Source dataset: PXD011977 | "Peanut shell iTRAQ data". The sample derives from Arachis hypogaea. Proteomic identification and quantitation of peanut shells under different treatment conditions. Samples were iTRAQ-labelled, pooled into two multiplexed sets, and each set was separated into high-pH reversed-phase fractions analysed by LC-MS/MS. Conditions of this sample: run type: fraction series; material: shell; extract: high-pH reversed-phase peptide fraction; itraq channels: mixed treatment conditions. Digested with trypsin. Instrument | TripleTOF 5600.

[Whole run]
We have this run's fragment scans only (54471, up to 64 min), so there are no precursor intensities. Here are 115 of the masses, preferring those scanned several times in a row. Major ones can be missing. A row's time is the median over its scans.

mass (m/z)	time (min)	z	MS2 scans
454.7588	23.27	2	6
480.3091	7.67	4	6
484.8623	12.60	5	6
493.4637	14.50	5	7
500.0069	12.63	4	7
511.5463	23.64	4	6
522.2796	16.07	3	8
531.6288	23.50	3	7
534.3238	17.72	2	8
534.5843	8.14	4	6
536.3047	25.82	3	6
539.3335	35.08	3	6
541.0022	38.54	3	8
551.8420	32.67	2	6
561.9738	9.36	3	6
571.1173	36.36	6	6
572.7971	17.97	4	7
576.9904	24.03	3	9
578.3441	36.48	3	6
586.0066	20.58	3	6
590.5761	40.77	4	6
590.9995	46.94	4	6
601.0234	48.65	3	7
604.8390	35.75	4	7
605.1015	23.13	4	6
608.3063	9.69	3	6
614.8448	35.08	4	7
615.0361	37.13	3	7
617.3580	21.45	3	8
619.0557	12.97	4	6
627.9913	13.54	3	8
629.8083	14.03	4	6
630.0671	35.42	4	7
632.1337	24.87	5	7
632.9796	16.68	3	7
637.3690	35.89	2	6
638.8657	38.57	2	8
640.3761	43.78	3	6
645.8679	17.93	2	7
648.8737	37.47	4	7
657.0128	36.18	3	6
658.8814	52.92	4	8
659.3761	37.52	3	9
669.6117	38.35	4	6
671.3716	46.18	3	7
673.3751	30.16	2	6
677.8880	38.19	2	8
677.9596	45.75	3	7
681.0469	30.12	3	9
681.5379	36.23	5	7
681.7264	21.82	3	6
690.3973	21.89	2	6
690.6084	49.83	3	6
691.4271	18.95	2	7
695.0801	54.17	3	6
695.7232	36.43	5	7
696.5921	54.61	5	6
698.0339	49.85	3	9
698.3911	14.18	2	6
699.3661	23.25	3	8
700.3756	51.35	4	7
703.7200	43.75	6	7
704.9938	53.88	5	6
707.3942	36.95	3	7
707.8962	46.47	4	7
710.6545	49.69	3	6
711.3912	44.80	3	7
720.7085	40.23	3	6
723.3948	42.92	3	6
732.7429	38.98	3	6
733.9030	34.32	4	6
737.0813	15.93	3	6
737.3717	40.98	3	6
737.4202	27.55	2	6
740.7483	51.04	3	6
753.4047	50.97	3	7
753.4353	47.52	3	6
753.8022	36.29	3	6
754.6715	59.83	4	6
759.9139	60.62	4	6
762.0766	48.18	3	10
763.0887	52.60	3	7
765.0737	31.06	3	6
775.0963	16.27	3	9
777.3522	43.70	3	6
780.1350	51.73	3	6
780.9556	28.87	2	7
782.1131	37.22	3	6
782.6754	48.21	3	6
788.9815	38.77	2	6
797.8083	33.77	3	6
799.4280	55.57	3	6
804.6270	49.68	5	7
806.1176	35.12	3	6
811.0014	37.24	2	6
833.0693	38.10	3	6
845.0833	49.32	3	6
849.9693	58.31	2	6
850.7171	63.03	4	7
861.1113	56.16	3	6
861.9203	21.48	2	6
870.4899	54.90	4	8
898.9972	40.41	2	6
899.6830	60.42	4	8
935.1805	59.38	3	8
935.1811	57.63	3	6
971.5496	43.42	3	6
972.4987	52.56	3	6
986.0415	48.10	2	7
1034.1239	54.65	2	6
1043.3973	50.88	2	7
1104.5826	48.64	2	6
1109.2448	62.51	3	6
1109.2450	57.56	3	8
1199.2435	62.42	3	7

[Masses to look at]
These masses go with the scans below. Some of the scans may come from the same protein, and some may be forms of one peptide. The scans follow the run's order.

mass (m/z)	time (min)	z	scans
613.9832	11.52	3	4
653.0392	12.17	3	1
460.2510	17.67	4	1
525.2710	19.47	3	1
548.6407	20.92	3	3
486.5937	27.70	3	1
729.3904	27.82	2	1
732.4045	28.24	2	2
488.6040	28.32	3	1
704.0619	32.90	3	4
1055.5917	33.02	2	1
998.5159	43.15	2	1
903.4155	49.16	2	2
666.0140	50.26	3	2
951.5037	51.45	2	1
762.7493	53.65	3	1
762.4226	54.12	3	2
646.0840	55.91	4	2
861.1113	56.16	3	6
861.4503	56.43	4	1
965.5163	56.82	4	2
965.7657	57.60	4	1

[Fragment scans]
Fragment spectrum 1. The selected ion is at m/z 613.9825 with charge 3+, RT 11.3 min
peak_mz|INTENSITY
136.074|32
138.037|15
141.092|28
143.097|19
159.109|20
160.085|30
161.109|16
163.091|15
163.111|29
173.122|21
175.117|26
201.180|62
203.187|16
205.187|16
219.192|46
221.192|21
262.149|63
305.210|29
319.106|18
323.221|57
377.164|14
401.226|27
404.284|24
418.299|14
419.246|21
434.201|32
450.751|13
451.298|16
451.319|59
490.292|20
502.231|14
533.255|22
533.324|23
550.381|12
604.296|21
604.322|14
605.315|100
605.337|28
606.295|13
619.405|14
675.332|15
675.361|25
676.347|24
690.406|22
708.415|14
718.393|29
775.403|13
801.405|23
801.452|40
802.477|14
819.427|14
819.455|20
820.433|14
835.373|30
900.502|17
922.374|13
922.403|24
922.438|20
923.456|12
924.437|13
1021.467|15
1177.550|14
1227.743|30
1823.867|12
What each peak is: 175.117 y1+; 262.149 y2+; 434.201 y4+; 533.255 y5+; 604.296 y6+; 675.332 y7+; 835.373 y8+; 922.403 y9+; 1021.467 y10+; 419.246 b1+; 490.292 b2+; 605.315 b3+; 718.393 b4+; 819.455 b5+; 502.231 y10-H2O++; 801.452 b5-H2O+; 900.502 b6-H2O+; 690.406 a4+; 319.106 int. SC[Carbamidomethyl]A; 305.210 intact tag
Top candidate: [iTRAQ8plex]-NADITVSC[Carbamidomethyl]AAVGDSR, 99%
From: Glucose-1-phosphate adenylyltransferase (Ahy_A03g016516, A0A445E3G2)

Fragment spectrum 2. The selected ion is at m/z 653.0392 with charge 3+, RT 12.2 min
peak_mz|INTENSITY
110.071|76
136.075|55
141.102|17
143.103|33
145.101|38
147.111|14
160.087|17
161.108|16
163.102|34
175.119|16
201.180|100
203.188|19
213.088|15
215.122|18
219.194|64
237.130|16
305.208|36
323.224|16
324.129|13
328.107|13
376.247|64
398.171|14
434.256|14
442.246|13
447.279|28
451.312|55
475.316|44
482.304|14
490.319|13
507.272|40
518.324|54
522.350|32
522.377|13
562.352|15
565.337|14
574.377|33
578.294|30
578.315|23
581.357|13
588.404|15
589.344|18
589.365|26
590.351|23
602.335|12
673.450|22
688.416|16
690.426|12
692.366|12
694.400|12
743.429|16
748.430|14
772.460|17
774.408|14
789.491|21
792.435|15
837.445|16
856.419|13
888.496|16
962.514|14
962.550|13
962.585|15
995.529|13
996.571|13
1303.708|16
What each peak is: nothing assigned
Top candidate: unassigned

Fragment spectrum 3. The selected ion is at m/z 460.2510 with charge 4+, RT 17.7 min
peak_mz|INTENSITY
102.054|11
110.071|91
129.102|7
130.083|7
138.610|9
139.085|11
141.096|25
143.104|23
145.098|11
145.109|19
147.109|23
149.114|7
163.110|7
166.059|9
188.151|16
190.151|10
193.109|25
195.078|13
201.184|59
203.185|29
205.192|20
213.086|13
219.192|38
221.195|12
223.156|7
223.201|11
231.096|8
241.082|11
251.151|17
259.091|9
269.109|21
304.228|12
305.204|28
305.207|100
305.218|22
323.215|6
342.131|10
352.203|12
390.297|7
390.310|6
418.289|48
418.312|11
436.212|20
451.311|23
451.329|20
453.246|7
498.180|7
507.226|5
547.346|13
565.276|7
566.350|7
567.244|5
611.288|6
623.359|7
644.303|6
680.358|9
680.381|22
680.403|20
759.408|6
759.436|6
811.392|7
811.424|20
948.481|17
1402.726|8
What each peak is: 451.311 y1+; 566.350 y2+; 623.359 y3+; 680.381 y4+; 811.424 y5+; 948.481 y6+; 418.289 b1+; 547.346 b2+; 759.408 b4-H2O+; 390.297 a1+; 102.054 imm. E; 110.071 imm. H
Top candidate: [iTRAQ8plex]-IEETLHMGGN[Deamidated]K[iTRAQ8plex], 98%
From: Uncharacterized protein (Ahy_A06g029141, A0A445CSM1)

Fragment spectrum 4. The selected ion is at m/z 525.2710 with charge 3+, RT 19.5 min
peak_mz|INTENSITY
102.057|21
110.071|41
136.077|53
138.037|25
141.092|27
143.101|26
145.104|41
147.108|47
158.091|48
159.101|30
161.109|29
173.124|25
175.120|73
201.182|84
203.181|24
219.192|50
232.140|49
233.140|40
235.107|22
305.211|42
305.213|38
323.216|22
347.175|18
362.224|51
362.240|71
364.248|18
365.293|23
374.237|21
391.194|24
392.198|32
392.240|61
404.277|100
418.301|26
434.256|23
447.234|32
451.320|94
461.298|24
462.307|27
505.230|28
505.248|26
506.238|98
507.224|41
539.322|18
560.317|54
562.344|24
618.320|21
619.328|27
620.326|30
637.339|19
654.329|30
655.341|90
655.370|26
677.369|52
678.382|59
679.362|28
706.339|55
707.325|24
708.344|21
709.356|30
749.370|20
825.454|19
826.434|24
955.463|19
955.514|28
What each peak is: 175.120 y1+; 232.140 y2+; 505.230 y5+; 618.320 y6+; 362.240 b1+; 461.298 b2+; 562.344 b3+; 677.369 b4+; 158.091 y1-NH3+; 305.211 intact tag; 619.328 y6+ isotope; 620.326 y6+ 2nd isotope
Top candidate: [iTRAQ8plex]-GVTDFELGTDGR as its M+3 isotope, 99%
From: DUF538 family protein (Ahy_A02g009149, A0A445EFX4)

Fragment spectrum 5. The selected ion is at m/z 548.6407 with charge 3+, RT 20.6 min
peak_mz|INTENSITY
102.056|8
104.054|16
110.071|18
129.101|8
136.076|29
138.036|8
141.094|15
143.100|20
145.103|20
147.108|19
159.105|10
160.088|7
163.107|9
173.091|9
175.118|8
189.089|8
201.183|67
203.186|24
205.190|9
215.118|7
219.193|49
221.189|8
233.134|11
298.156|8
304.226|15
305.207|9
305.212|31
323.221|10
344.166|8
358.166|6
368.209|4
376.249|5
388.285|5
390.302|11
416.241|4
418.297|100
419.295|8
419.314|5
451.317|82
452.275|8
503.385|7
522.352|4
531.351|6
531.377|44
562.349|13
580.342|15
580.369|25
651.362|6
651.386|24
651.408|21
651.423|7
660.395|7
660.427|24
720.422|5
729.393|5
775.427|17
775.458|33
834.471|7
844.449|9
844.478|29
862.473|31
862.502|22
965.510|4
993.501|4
What each peak is: 451.317 y1+; 580.369 y2+; 651.408 y3+; 418.297 b1+; 531.377 b2+; 660.427 b3+; 775.458 b4+; 862.473 b5+; 562.349 y2-H2O+; 844.478 b5-H2O+; 390.302 a1+; 503.385 a2+; 102.056 imm. E; 104.054 imm. M; 305.212 intact tag
Top candidate: [iTRAQ8plex]-LLEDSMAEK[iTRAQ8plex], 99%
From: Clp R domain-containing protein (Ahy_A08g041178, A0A445C1V2)

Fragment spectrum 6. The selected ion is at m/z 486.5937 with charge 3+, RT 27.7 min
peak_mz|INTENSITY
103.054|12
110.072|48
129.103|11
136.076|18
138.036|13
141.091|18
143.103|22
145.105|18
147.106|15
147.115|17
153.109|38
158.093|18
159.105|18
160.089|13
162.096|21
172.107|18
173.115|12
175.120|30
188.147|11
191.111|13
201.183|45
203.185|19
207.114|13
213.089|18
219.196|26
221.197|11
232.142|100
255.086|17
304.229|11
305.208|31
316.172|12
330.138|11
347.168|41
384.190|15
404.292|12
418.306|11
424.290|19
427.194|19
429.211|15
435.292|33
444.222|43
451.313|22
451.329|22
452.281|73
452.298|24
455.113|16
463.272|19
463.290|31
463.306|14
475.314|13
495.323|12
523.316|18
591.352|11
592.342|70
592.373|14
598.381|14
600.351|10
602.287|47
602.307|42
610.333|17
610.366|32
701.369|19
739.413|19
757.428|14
What each peak is: 175.120 y1+; 232.142 y2+; 347.168 y3+; 444.222 y4+; 602.287 y6+; 701.369 y7+; 452.281 b1+; 523.316 b2+; 757.428 b4+; 158.093 y1-NH3+; 330.138 y3-NH3+; 427.194 y4-NH3+; 592.342 b3-H2O+; 739.413 b4-H2O+; 424.290 a1+; 495.323 a2+
Top candidate: [iTRAQ8plex]-FASFVSAPN[Deamidated]GR, 99%
From: DUF1682 family protein (Ahy_A04g021394, A0A445DKP8)

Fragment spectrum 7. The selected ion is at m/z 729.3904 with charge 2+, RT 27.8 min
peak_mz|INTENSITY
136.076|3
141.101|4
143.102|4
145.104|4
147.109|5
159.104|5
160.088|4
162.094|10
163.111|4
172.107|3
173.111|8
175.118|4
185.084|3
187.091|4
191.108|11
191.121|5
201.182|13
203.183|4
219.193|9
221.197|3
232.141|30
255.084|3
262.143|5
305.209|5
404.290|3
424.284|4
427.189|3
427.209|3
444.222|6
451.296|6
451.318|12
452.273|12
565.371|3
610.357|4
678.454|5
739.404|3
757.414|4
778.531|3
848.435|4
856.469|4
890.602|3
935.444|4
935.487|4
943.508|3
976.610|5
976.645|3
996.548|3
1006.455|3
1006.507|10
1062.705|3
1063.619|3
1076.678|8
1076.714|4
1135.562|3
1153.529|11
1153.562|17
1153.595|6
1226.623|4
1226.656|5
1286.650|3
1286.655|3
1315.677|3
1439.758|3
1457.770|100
Same neutral mass as scan 6, in a different charge state and at about the same time. Shared peaks include that scan's b1+, b4+, y1+, y2+ and y4+.
What each peak is: 175.118 y1+; 232.141 y2+; 444.222 y4+; 848.435 y8+; 935.444 y9+; 1006.507 y10+; 452.273 b1+; 610.357 b3+; 757.414 b4+; 943.508 b6+; 1226.623 b9+; 427.189 y4-NH3+; 739.404 b4-H2O+; 996.548 b7-H2O+; 424.284 a1+; 1457.770 p+; 305.209 intact tag
Top candidate: [iTRAQ8plex]-FASFVSAPN[Deamidated]GR, 98%
From: DUF1682 family protein (Ahy_A04g021394, A0A445DKP8)

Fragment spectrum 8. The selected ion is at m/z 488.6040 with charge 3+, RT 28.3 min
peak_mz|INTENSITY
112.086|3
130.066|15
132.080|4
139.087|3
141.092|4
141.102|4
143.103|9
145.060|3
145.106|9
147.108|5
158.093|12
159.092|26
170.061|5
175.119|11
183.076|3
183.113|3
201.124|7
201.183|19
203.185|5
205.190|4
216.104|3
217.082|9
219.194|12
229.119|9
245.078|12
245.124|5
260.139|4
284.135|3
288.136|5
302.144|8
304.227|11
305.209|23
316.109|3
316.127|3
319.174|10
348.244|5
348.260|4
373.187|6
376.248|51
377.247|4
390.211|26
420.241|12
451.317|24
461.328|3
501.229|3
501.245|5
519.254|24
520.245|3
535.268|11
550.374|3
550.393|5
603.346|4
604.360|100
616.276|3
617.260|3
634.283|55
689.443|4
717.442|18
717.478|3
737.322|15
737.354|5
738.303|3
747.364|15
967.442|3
What each peak is: 175.119 y1+; 319.174 y3+; 390.211 y4+; 519.254 y5+; 634.283 y6+; 747.364 y7+; 376.248 b1+; 604.360 b3+; 717.442 b4+; 158.093 y1-NH3+; 245.124 y2-NH3+; 302.144 y3-NH3+; 373.187 y4-NH3+; 501.245 y5-H2O+; 616.276 y6-H2O+; 617.260 y6-NH3+; 348.260 a1+; 145.060 int. GS; 201.124 int. ID-CO; 217.082 int. DE-CO; 229.119 int. ID; 245.078 int. DE; 112.086 imm. R-NH3
Top candidate: [iTRAQ8plex]-AIDLIDEAGSR, 65%; else [iTRAQ8plex]-AIDLLDEAGSR, 35%
Mass alone cannot separate the I and L versions.
From: Clp R domain-containing protein (Ahy_A08g041178, A0A445C1V2)

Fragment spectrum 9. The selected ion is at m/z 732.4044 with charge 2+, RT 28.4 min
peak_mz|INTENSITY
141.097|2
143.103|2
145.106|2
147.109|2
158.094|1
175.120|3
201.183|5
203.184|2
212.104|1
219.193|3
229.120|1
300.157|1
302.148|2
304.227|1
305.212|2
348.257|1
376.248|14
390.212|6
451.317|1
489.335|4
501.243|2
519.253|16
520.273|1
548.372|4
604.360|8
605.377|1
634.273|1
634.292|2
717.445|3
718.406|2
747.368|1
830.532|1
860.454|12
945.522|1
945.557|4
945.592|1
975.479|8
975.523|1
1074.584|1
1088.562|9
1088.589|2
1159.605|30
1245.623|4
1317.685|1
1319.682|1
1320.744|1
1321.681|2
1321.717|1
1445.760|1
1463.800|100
What each peak is: 175.120 y1+; 390.212 y4+; 519.253 y5+; 634.273 y6+; 747.368 y7+; 860.454 y8+; 975.479 y9+; 1088.562 y10+; 376.248 b1+; 489.335 b2+; 604.360 b3+; 717.445 b4+; 830.532 b5+; 945.557 b6+; 1074.584 b7+; 158.094 y1-NH3+; 302.148 y3-NH3+; 501.243 y5-H2O+; 348.257 a1+; 1463.800 p+; 305.212 intact tag
Top candidate: [iTRAQ8plex]-AIDLIDEAGSR, 65%; else [iTRAQ8plex]-AIDLLDEAGSR, 35%
Mass alone cannot separate the I and L versions.
From: Clp R domain-containing protein (Ahy_A08g041178, A0A445C1V2)

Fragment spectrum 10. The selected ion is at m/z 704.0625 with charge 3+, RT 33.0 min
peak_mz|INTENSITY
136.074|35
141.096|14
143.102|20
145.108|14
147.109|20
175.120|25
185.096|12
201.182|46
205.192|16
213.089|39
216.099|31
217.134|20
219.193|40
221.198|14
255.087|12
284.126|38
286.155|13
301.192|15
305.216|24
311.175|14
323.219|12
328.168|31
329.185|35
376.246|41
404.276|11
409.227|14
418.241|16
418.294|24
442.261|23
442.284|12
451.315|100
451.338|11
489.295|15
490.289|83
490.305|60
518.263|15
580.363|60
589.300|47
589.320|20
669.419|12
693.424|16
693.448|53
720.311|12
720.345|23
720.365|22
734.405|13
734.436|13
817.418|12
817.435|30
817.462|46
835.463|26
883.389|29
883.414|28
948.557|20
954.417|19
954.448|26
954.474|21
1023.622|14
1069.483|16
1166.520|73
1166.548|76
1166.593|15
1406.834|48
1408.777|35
What each peak is: 451.315 y1+; 580.363 y2+; 693.448 y3+; 216.099 b2+; 329.185 b3+; 442.261 b4+; 948.557 y6-H2O+; 311.175 b3-H2O+; 301.192 a3+; 305.216 intact tag
Top candidate: NTLLIMTSNVGSSVIEK[iTRAQ8plex], 85%
From: Clp R domain-containing protein (Ahy_A08g041178, A0A445C1V2)

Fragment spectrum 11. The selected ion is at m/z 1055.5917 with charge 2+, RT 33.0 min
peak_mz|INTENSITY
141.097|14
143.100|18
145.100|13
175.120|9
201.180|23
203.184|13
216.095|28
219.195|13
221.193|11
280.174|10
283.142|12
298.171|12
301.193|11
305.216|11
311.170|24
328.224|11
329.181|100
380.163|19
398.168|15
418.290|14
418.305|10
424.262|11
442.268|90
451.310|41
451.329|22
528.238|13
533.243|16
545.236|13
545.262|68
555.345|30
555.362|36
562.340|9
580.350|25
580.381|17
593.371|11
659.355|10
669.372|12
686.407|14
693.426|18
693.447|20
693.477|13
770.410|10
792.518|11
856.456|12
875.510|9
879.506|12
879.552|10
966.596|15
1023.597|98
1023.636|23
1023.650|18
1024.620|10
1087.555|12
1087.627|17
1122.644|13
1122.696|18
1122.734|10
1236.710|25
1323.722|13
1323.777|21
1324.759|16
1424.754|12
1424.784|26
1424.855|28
The same neutral mass as scan 10, at another charge and at about the same time. The peaks in common include scan 10's b2+, b3+, b4+, y1+, y2+ and y3+.
What each peak is: 451.310 y1+; 580.350 y2+; 693.447 y3+; 792.518 y4+; 879.552 y5+; 966.596 y6+; 1023.597 y7+; 1236.710 y9+; 1323.722 y10+; 1424.784 y11+; 216.095 b2+; 329.181 b3+; 442.268 b4+; 555.345 b5+; 562.340 y2-H2O+; 311.170 b3-H2O+; 424.262 b4-H2O+; 669.372 b6-NH3+; 770.410 b7-NH3+; 856.456 b8-H2O+; 301.193 a3+; 328.224 int. TLL
Top candidate: NTLLIMTSNVGSSVIEK[iTRAQ8plex], 99%
From: Clp R domain-containing protein (Ahy_A08g041178, A0A445C1V2)

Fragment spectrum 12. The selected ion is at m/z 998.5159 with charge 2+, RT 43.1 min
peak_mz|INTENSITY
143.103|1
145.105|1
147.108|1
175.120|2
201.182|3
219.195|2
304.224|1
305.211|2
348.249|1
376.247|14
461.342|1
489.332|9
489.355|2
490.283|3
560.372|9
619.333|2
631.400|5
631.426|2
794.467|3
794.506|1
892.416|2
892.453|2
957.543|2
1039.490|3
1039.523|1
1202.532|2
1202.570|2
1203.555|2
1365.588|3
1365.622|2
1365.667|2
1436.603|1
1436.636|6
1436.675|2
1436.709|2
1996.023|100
What each peak is: 175.120 y1+; 490.283 y4+; 619.333 y5+; 892.416 y8+; 1039.490 y9+; 1202.532 y10+; 1365.622 y11+; 1436.636 y12+; 376.247 b1+; 489.332 b2+; 560.372 b3+; 631.400 b4+; 794.467 b5+; 957.543 b6+; 348.249 a1+; 461.342 a2+; 1996.023 p+; 305.211 intact tag
Top candidate: [iTRAQ8plex]-ALAAYYFGSEEAMIR, 99%
From: Clp R domain-containing protein (Ahy_A08g041178, A0A445C1V2)

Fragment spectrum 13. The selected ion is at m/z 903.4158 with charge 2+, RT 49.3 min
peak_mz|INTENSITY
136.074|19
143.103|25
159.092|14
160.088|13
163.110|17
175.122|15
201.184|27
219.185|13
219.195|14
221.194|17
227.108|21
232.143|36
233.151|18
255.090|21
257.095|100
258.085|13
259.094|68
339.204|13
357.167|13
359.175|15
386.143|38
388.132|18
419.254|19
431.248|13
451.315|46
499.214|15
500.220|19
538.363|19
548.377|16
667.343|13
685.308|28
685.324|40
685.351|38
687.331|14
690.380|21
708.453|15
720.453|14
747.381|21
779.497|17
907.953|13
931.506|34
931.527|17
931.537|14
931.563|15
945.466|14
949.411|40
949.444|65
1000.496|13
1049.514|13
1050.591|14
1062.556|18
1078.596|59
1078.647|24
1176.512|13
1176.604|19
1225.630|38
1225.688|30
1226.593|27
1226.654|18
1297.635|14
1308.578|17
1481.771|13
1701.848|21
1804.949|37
What each peak is: nothing assigned
Top candidate: unassigned

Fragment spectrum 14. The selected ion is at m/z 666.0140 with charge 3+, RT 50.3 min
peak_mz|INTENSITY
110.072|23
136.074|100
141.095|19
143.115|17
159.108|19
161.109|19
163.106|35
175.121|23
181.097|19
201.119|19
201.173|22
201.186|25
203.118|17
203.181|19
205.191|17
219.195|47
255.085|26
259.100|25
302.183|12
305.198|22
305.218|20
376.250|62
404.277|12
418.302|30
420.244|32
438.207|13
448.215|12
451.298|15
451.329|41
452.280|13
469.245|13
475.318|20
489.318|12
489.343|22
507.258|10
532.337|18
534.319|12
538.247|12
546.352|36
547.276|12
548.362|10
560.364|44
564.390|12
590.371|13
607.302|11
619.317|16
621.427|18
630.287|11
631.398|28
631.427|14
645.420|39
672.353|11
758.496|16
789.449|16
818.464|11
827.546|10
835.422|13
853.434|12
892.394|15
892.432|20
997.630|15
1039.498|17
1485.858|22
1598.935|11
The same neutral mass as scan 12, at another charge, but 7 min later. Shared peaks include that scan's b1+, b2+, b3+, b4+, y1+, y8+ and y9+.
What each peak is: 175.121 y1+; 619.317 y5+; 892.432 y8+; 1039.498 y9+; 376.250 b1+; 489.343 b2+; 560.364 b3+; 631.398 b4+; 438.207 y8-NH3++; 136.074 imm. Y
Top candidate: [iTRAQ8plex]-ALAAYYFGSEEAMIR, 99%
From: Clp R domain-containing protein (Ahy_A08g041178, A0A445C1V2)

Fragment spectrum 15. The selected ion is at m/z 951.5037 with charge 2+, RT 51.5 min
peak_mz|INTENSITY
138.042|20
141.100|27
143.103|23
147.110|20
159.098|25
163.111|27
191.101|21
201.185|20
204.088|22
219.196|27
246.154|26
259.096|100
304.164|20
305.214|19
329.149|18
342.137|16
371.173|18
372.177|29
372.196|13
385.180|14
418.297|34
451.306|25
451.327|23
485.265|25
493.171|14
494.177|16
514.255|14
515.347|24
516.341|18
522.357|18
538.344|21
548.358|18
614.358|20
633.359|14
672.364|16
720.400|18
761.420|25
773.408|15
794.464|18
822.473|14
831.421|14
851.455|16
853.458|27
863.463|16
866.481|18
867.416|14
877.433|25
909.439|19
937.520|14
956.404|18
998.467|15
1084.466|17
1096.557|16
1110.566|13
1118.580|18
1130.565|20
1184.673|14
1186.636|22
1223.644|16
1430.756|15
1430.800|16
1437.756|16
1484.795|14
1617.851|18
What each peak is: nothing assigned
Top candidate: no confident match

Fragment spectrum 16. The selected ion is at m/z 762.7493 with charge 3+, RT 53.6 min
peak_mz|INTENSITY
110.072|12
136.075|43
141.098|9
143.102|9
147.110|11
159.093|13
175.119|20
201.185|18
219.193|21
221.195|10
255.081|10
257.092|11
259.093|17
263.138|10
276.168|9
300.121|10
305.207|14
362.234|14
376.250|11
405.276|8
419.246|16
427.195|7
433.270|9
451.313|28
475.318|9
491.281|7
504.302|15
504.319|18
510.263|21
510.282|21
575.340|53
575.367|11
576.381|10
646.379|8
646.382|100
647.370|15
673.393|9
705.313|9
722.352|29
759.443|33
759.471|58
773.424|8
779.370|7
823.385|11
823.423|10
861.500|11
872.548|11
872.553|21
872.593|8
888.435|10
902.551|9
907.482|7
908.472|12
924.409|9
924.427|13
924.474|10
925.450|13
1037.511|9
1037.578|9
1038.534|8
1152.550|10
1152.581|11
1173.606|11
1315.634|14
What each peak is: 175.119 y1+; 276.168 y2+; 510.263 y4+; 722.352 y6+; 823.385 y7+; 924.427 y8+; 1037.511 y9+; 1152.550 y10+; 1315.634 y11+; 362.234 b1+; 433.270 b2+; 504.302 b3+; 575.340 b4+; 646.382 b5+; 759.471 b6+; 872.553 b7+; 705.313 y6-NH3+; 405.276 a2+; 263.138 int. VY; 300.121 int. PDS; 136.075 imm. Y
Top candidate: [iTRAQ8plex]-GAAAAIIVYDITTPDSFTR, 99%
From: Ras-related protein RHN1 (Ahy_A03g011240, A0A445DQ87)

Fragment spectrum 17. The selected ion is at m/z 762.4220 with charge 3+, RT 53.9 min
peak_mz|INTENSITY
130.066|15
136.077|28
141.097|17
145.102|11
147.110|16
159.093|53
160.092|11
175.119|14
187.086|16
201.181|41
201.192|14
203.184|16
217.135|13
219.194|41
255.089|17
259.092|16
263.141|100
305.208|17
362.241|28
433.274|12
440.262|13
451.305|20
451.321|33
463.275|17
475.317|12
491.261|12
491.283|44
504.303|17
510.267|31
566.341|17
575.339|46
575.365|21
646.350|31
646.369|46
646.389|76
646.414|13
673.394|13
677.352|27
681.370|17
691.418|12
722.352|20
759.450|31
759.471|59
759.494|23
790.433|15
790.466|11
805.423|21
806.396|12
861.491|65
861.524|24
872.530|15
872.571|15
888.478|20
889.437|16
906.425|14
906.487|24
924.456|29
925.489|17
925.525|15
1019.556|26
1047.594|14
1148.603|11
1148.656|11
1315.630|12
What each peak is: 175.119 y1+; 362.241 b1+; 433.274 b2+; 504.303 b3+; 575.339 b4+; 646.389 b5+; 759.471 b6+; 491.261 y4-NH3+; 136.077 imm. Y
Top candidate: [iTRAQ8plex]-GAAAAIVVYDISNIDSFVR, 50%
From: a variant or close relative of Ras-related protein RHN1 (Ahy_A03g011240, A0A445DQ87), if the peptide is right

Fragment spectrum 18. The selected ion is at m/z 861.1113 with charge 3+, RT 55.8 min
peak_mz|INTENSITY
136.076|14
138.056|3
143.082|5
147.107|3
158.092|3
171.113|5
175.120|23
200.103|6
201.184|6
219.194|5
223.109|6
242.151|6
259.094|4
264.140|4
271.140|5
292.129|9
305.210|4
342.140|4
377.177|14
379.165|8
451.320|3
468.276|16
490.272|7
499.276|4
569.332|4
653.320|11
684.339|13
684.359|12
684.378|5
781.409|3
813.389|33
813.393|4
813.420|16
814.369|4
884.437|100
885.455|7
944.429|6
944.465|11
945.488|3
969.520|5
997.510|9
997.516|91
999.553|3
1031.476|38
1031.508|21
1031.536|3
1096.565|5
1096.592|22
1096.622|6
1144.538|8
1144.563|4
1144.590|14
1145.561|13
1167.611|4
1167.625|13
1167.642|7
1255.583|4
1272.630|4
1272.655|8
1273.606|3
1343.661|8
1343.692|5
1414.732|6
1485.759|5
What each peak is: 175.120 y1+; 377.177 y3+; 653.320 y5+; 944.429 y7+; 1031.476 y8+; 1144.563 y9+; 1272.630 y10+; 1343.661 y11+; 1485.759 y13+; 468.276 b1+; 569.332 b2+; 684.359 b3+; 813.393 b4+; 884.437 b5+; 997.516 b6+; 1096.592 b7+; 1167.625 b8+; 158.092 y1-NH3+; 1255.583 y10-NH3+; 969.520 a6+; 143.082 int. AA; 171.113 int. VA; 200.103 int. AQ; 242.151 int. QL; 271.140 int. AAQ; 292.129 int. YQ; 379.165 int. SYQ; 136.076 imm. Y
Top candidate: [iTRAQ8plex]-YTDEALVAAAQLSYQYISDR, 99%
From: Clp R domain-containing protein (Ahy_A08g041178, A0A445C1V2)

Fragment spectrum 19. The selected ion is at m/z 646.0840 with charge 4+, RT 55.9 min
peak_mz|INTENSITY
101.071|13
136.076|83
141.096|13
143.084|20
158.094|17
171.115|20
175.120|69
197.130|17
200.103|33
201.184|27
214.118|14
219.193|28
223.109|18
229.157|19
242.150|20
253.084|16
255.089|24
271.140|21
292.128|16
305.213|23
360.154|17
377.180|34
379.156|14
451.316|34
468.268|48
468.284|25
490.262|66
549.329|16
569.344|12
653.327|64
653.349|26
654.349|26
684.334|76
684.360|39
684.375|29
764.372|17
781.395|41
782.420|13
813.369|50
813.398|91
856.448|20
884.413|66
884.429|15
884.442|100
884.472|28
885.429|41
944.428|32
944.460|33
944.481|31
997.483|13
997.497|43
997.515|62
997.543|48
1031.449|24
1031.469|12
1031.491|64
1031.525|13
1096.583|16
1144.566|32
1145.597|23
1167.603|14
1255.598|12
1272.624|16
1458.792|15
Same neutral mass as scan 18, at another charge and at about the same time. The peaks in common include scan 18's b7+, b8+, y1+, y3+, y5+, y8+, y9+ and y10+.
What each peak is: 175.120 y1+; 377.180 y3+; 490.262 y4+; 653.327 y5+; 781.395 y6+; 944.460 y7+; 1031.469 y8+; 1144.566 y9+; 1272.624 y10+; 468.268 b1+; 684.360 b3+; 813.398 b4+; 884.429 b5+; 997.515 b6+; 1096.583 b7+; 1167.603 b8+; 158.094 y1-NH3+; 360.154 y3-NH3+; 764.372 y6-NH3+; 1255.598 y10-NH3+; 214.118 int. AAA; 242.150 int. VAA; 271.140 int. AAQ; 101.071 imm. Q; 136.076 imm. Y; 305.213 intact tag
Top candidate: [iTRAQ8plex]-YTDEALVAAAQLSYQYISDR, 99%
From: Clp R domain-containing protein (Ahy_A08g041178, A0A445C1V2)

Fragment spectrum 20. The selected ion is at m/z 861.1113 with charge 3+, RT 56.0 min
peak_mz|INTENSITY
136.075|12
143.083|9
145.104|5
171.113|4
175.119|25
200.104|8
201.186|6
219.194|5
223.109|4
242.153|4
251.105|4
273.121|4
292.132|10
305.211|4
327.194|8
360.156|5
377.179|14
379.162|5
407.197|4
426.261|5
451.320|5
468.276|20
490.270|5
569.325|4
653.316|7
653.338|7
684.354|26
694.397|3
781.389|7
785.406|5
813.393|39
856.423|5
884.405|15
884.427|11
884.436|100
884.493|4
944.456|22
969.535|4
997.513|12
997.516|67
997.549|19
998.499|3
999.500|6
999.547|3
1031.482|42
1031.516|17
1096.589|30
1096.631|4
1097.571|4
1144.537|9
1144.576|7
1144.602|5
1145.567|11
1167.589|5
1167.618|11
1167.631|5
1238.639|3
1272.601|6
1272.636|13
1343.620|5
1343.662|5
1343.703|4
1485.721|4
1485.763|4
Same precursor as scan 18 and at about the same time. Recurring here: scan 18's b8+, y1+, y3+, y5+, y8+, y9+, y10+ and y11+.
What each peak is: 175.119 y1+; 377.179 y3+; 490.270 y4+; 653.316 y5+; 781.389 y6+; 944.456 y7+; 1031.482 y8+; 1144.576 y9+; 1272.636 y10+; 1343.662 y11+; 1485.721 y13+; 468.276 b1+; 569.325 b2+; 684.354 b3+; 813.393 b4+; 884.427 b5+; 997.513 b6+; 1096.589 b7+; 1167.618 b8+; 1238.639 b9+; 273.121 y2-NH3+; 360.156 y3-NH3+; 998.499 y18-NH3++; 785.406 a4+; 143.083 int. AA; 171.113 int. VA; 200.104 int. AQ; 223.109 int. SY-CO; 251.105 int. SY; 292.132 int. YQ; 379.162 int. SYQ; 136.075 imm. Y; 305.211 intact tag
Top candidate: [iTRAQ8plex]-YTDEALVAAAQLSYQYISDR, 99%
From: Clp R domain-containing protein (Ahy_A08g041178, A0A445C1V2)

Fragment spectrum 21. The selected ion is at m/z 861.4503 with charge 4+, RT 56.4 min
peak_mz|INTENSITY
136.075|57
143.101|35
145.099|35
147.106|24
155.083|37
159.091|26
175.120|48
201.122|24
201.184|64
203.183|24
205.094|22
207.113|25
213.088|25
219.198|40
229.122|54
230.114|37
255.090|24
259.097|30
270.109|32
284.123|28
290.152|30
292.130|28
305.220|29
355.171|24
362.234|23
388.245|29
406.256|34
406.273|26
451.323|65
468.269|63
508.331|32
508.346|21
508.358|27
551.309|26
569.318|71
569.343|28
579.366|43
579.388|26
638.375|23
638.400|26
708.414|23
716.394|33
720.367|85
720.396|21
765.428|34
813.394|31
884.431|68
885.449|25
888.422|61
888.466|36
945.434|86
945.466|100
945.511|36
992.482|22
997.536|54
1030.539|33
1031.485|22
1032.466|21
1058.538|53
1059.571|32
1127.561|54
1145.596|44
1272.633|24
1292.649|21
What each peak is: 451.323 y1+; 508.346 y2+; 579.366 y3+; 708.414 y4+; 765.428 y5+; 406.256 b1+; 569.318 b2+; 716.394 b3+; 945.466 b6+; 1058.538 b7+; 1145.596 b8+; 1292.649 b9+; 551.309 b2-H2O+; 1127.561 b8-H2O+; 284.123 int. PGE; 292.130 int. SFG; 136.075 imm. Y
Top candidate: [iTRAQ8plex]-TYFGN[Deamidated]GISFGDGFVEVLAATQTPGEAGK[iTRAQ8plex], 85%
From: a variant or close relative of Glucose-1-phosphate adenylyltransferase (Ahy_A03g016516, A0A445E3G2)

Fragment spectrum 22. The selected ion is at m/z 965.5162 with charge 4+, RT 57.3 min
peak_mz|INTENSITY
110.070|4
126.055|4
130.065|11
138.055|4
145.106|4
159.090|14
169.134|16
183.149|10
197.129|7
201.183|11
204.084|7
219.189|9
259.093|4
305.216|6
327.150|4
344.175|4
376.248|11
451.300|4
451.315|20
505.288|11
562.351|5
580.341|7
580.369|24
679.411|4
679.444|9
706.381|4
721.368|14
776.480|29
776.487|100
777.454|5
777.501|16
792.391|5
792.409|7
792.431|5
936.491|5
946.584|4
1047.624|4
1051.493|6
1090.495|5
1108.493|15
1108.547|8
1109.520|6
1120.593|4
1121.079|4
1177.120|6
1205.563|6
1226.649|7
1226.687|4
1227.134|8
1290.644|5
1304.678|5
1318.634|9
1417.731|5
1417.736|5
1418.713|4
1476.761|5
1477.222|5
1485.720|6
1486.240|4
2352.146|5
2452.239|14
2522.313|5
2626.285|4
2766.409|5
What each peak is: 451.315 y1+; 580.369 y2+; 776.480 y4+; 946.584 y6+; 1047.624 y7+; 376.248 b1+; 505.288 b2+; 721.368 b4+; 792.409 b5+; 1051.493 b8+; 1108.493 b9+; 1205.563 b10+; 1318.634 b11+; 1417.731 b12+; 2452.239 b21+; 1226.649 b21++; 2626.285 b23+; 1485.720 b26++; 562.351 y2-H2O+; 1090.495 b9-H2O+; 1304.678 b23-H2O++; 1477.222 b26-NH3++; 1290.644 a11+; 169.134 int. PV-CO; 197.129 int. PV; 110.070 imm. H; 159.090 imm. W
Top candidate: [iTRAQ8plex]-AESEAGDSGPIVTEVDIQHIVSSWTGIPVEK[iTRAQ8plex], 99%
From: Clp R domain-containing protein (Ahy_A08g041178, A0A445C1V2)

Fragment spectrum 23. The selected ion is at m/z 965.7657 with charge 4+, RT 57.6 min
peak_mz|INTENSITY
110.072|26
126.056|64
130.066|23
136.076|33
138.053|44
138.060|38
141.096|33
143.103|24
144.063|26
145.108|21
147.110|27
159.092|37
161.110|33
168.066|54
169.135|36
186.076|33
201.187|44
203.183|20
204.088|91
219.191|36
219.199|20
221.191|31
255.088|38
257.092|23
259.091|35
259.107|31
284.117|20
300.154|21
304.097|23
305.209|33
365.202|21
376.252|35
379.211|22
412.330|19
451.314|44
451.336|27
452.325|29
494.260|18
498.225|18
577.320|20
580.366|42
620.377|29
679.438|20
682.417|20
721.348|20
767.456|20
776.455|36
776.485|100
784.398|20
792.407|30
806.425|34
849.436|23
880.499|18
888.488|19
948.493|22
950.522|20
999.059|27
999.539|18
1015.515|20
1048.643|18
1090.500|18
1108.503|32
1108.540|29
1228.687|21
What each peak is: 451.314 y1+; 580.366 y2+; 679.438 y3+; 776.485 y4+; 376.252 b1+; 792.407 b5+; 849.436 b6+; 1108.503 b9+; 1090.500 b9-H2O+; 379.211 int. IQH; 110.072 imm. H; 159.092 imm. W
Top candidate: [iTRAQ8plex]-AESEAGDSGPIVTEVDIQHIVSSWTGIPVEK[iTRAQ8plex] as its M+1 isotope, 85%
From: Clp R domain-containing protein (Ahy_A08g041178, A0A445C1V2)

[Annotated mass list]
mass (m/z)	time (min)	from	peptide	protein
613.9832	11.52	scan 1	[iTRAQ8plex]-NADITVSC[Carbamidomethyl]AAVGDSR	Glucose-1-phosphate adenylyltransferase (A0A445E3G2)
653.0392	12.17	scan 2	unassigned	-
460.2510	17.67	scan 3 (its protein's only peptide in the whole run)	[iTRAQ8plex]-IEETLHMGGN[Deamidated]K[iTRAQ8plex]	Uncharacterized protein (A0A445CSM1) (rests on one peptide)
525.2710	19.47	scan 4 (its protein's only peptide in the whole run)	[iTRAQ8plex]-GVTDFELGTDGR as its M+3 isotope	DUF538 family protein (A0A445EFX4) (rests on one peptide)
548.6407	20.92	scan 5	[iTRAQ8plex]-LLEDSMAEK[iTRAQ8plex]	Clp R domain-containing protein (A0A445C1V2)
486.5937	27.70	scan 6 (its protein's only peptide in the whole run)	[iTRAQ8plex]-FASFVSAPN[Deamidated]GR	DUF1682 family protein (A0A445DKP8) (rests on one peptide)
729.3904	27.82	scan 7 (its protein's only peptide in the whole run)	[iTRAQ8plex]-FASFVSAPN[Deamidated]GR	DUF1682 family protein (A0A445DKP8) (rests on one peptide)
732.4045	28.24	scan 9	[iTRAQ8plex]-AIDLIDEAGSR (I or L uncertain)	Clp R domain-containing protein (A0A445C1V2)
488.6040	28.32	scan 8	[iTRAQ8plex]-AIDLIDEAGSR (I or L uncertain)	Clp R domain-containing protein (A0A445C1V2)
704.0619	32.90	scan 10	NTLLIMTSNVGSSVIEK[iTRAQ8plex]	Clp R domain-containing protein (A0A445C1V2)
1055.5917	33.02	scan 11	NTLLIMTSNVGSSVIEK[iTRAQ8plex]	Clp R domain-containing protein (A0A445C1V2)
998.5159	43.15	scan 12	[iTRAQ8plex]-ALAAYYFGSEEAMIR	Clp R domain-containing protein (A0A445C1V2)
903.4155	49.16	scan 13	unassigned	-
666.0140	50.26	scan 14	[iTRAQ8plex]-ALAAYYFGSEEAMIR	Clp R domain-containing protein (A0A445C1V2)
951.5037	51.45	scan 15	unassigned	-
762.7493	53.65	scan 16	[iTRAQ8plex]-GAAAAIIVYDITTPDSFTR	Ras-related protein RHN1 (A0A445DQ87)
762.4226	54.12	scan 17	[iTRAQ8plex]-GAAAAIVVYDISNIDSFVR (uncertain)	a variant or close relative of Ras-related protein RHN1 (A0A445DQ87), if the peptide is right
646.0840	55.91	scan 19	[iTRAQ8plex]-YTDEALVAAAQLSYQYISDR	Clp R domain-containing protein (A0A445C1V2)
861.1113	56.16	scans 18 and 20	[iTRAQ8plex]-YTDEALVAAAQLSYQYISDR	Clp R domain-containing protein (A0A445C1V2)
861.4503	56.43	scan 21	[iTRAQ8plex]-TYFGN[Deamidated]GISFGDGFVEVLAATQTPGEAGK[iTRAQ8plex]	a variant or close relative of Glucose-1-phosphate adenylyltransferase (A0A445E3G2)
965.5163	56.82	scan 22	[iTRAQ8plex]-AESEAGDSGPIVTEVDIQHIVSSWTGIPVEK[iTRAQ8plex]	Clp R domain-containing protein (A0A445C1V2)
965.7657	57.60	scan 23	[iTRAQ8plex]-AESEAGDSGPIVTEVDIQHIVSSWTGIPVEK[iTRAQ8plex] as its M+1 isotope	Clp R domain-containing protein (A0A445C1V2)

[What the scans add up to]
- Scans 1 and 21: 2 peptides of Glucose-1-phosphate adenylyltransferase (Ahy_A03g016516, A0A445E3G2) or of its close relatives.
- Scans 5, 8, 9, 10, 11, 12, 14, 18, 19, 20, 22 and 23: 6 peptides of Clp R domain-containing protein (Ahy_A08g041178, A0A445C1V2). These scans cover residues 493-512, 518-528, 593-623, 690-704, 784-800 and 908-916 of its 958 residues.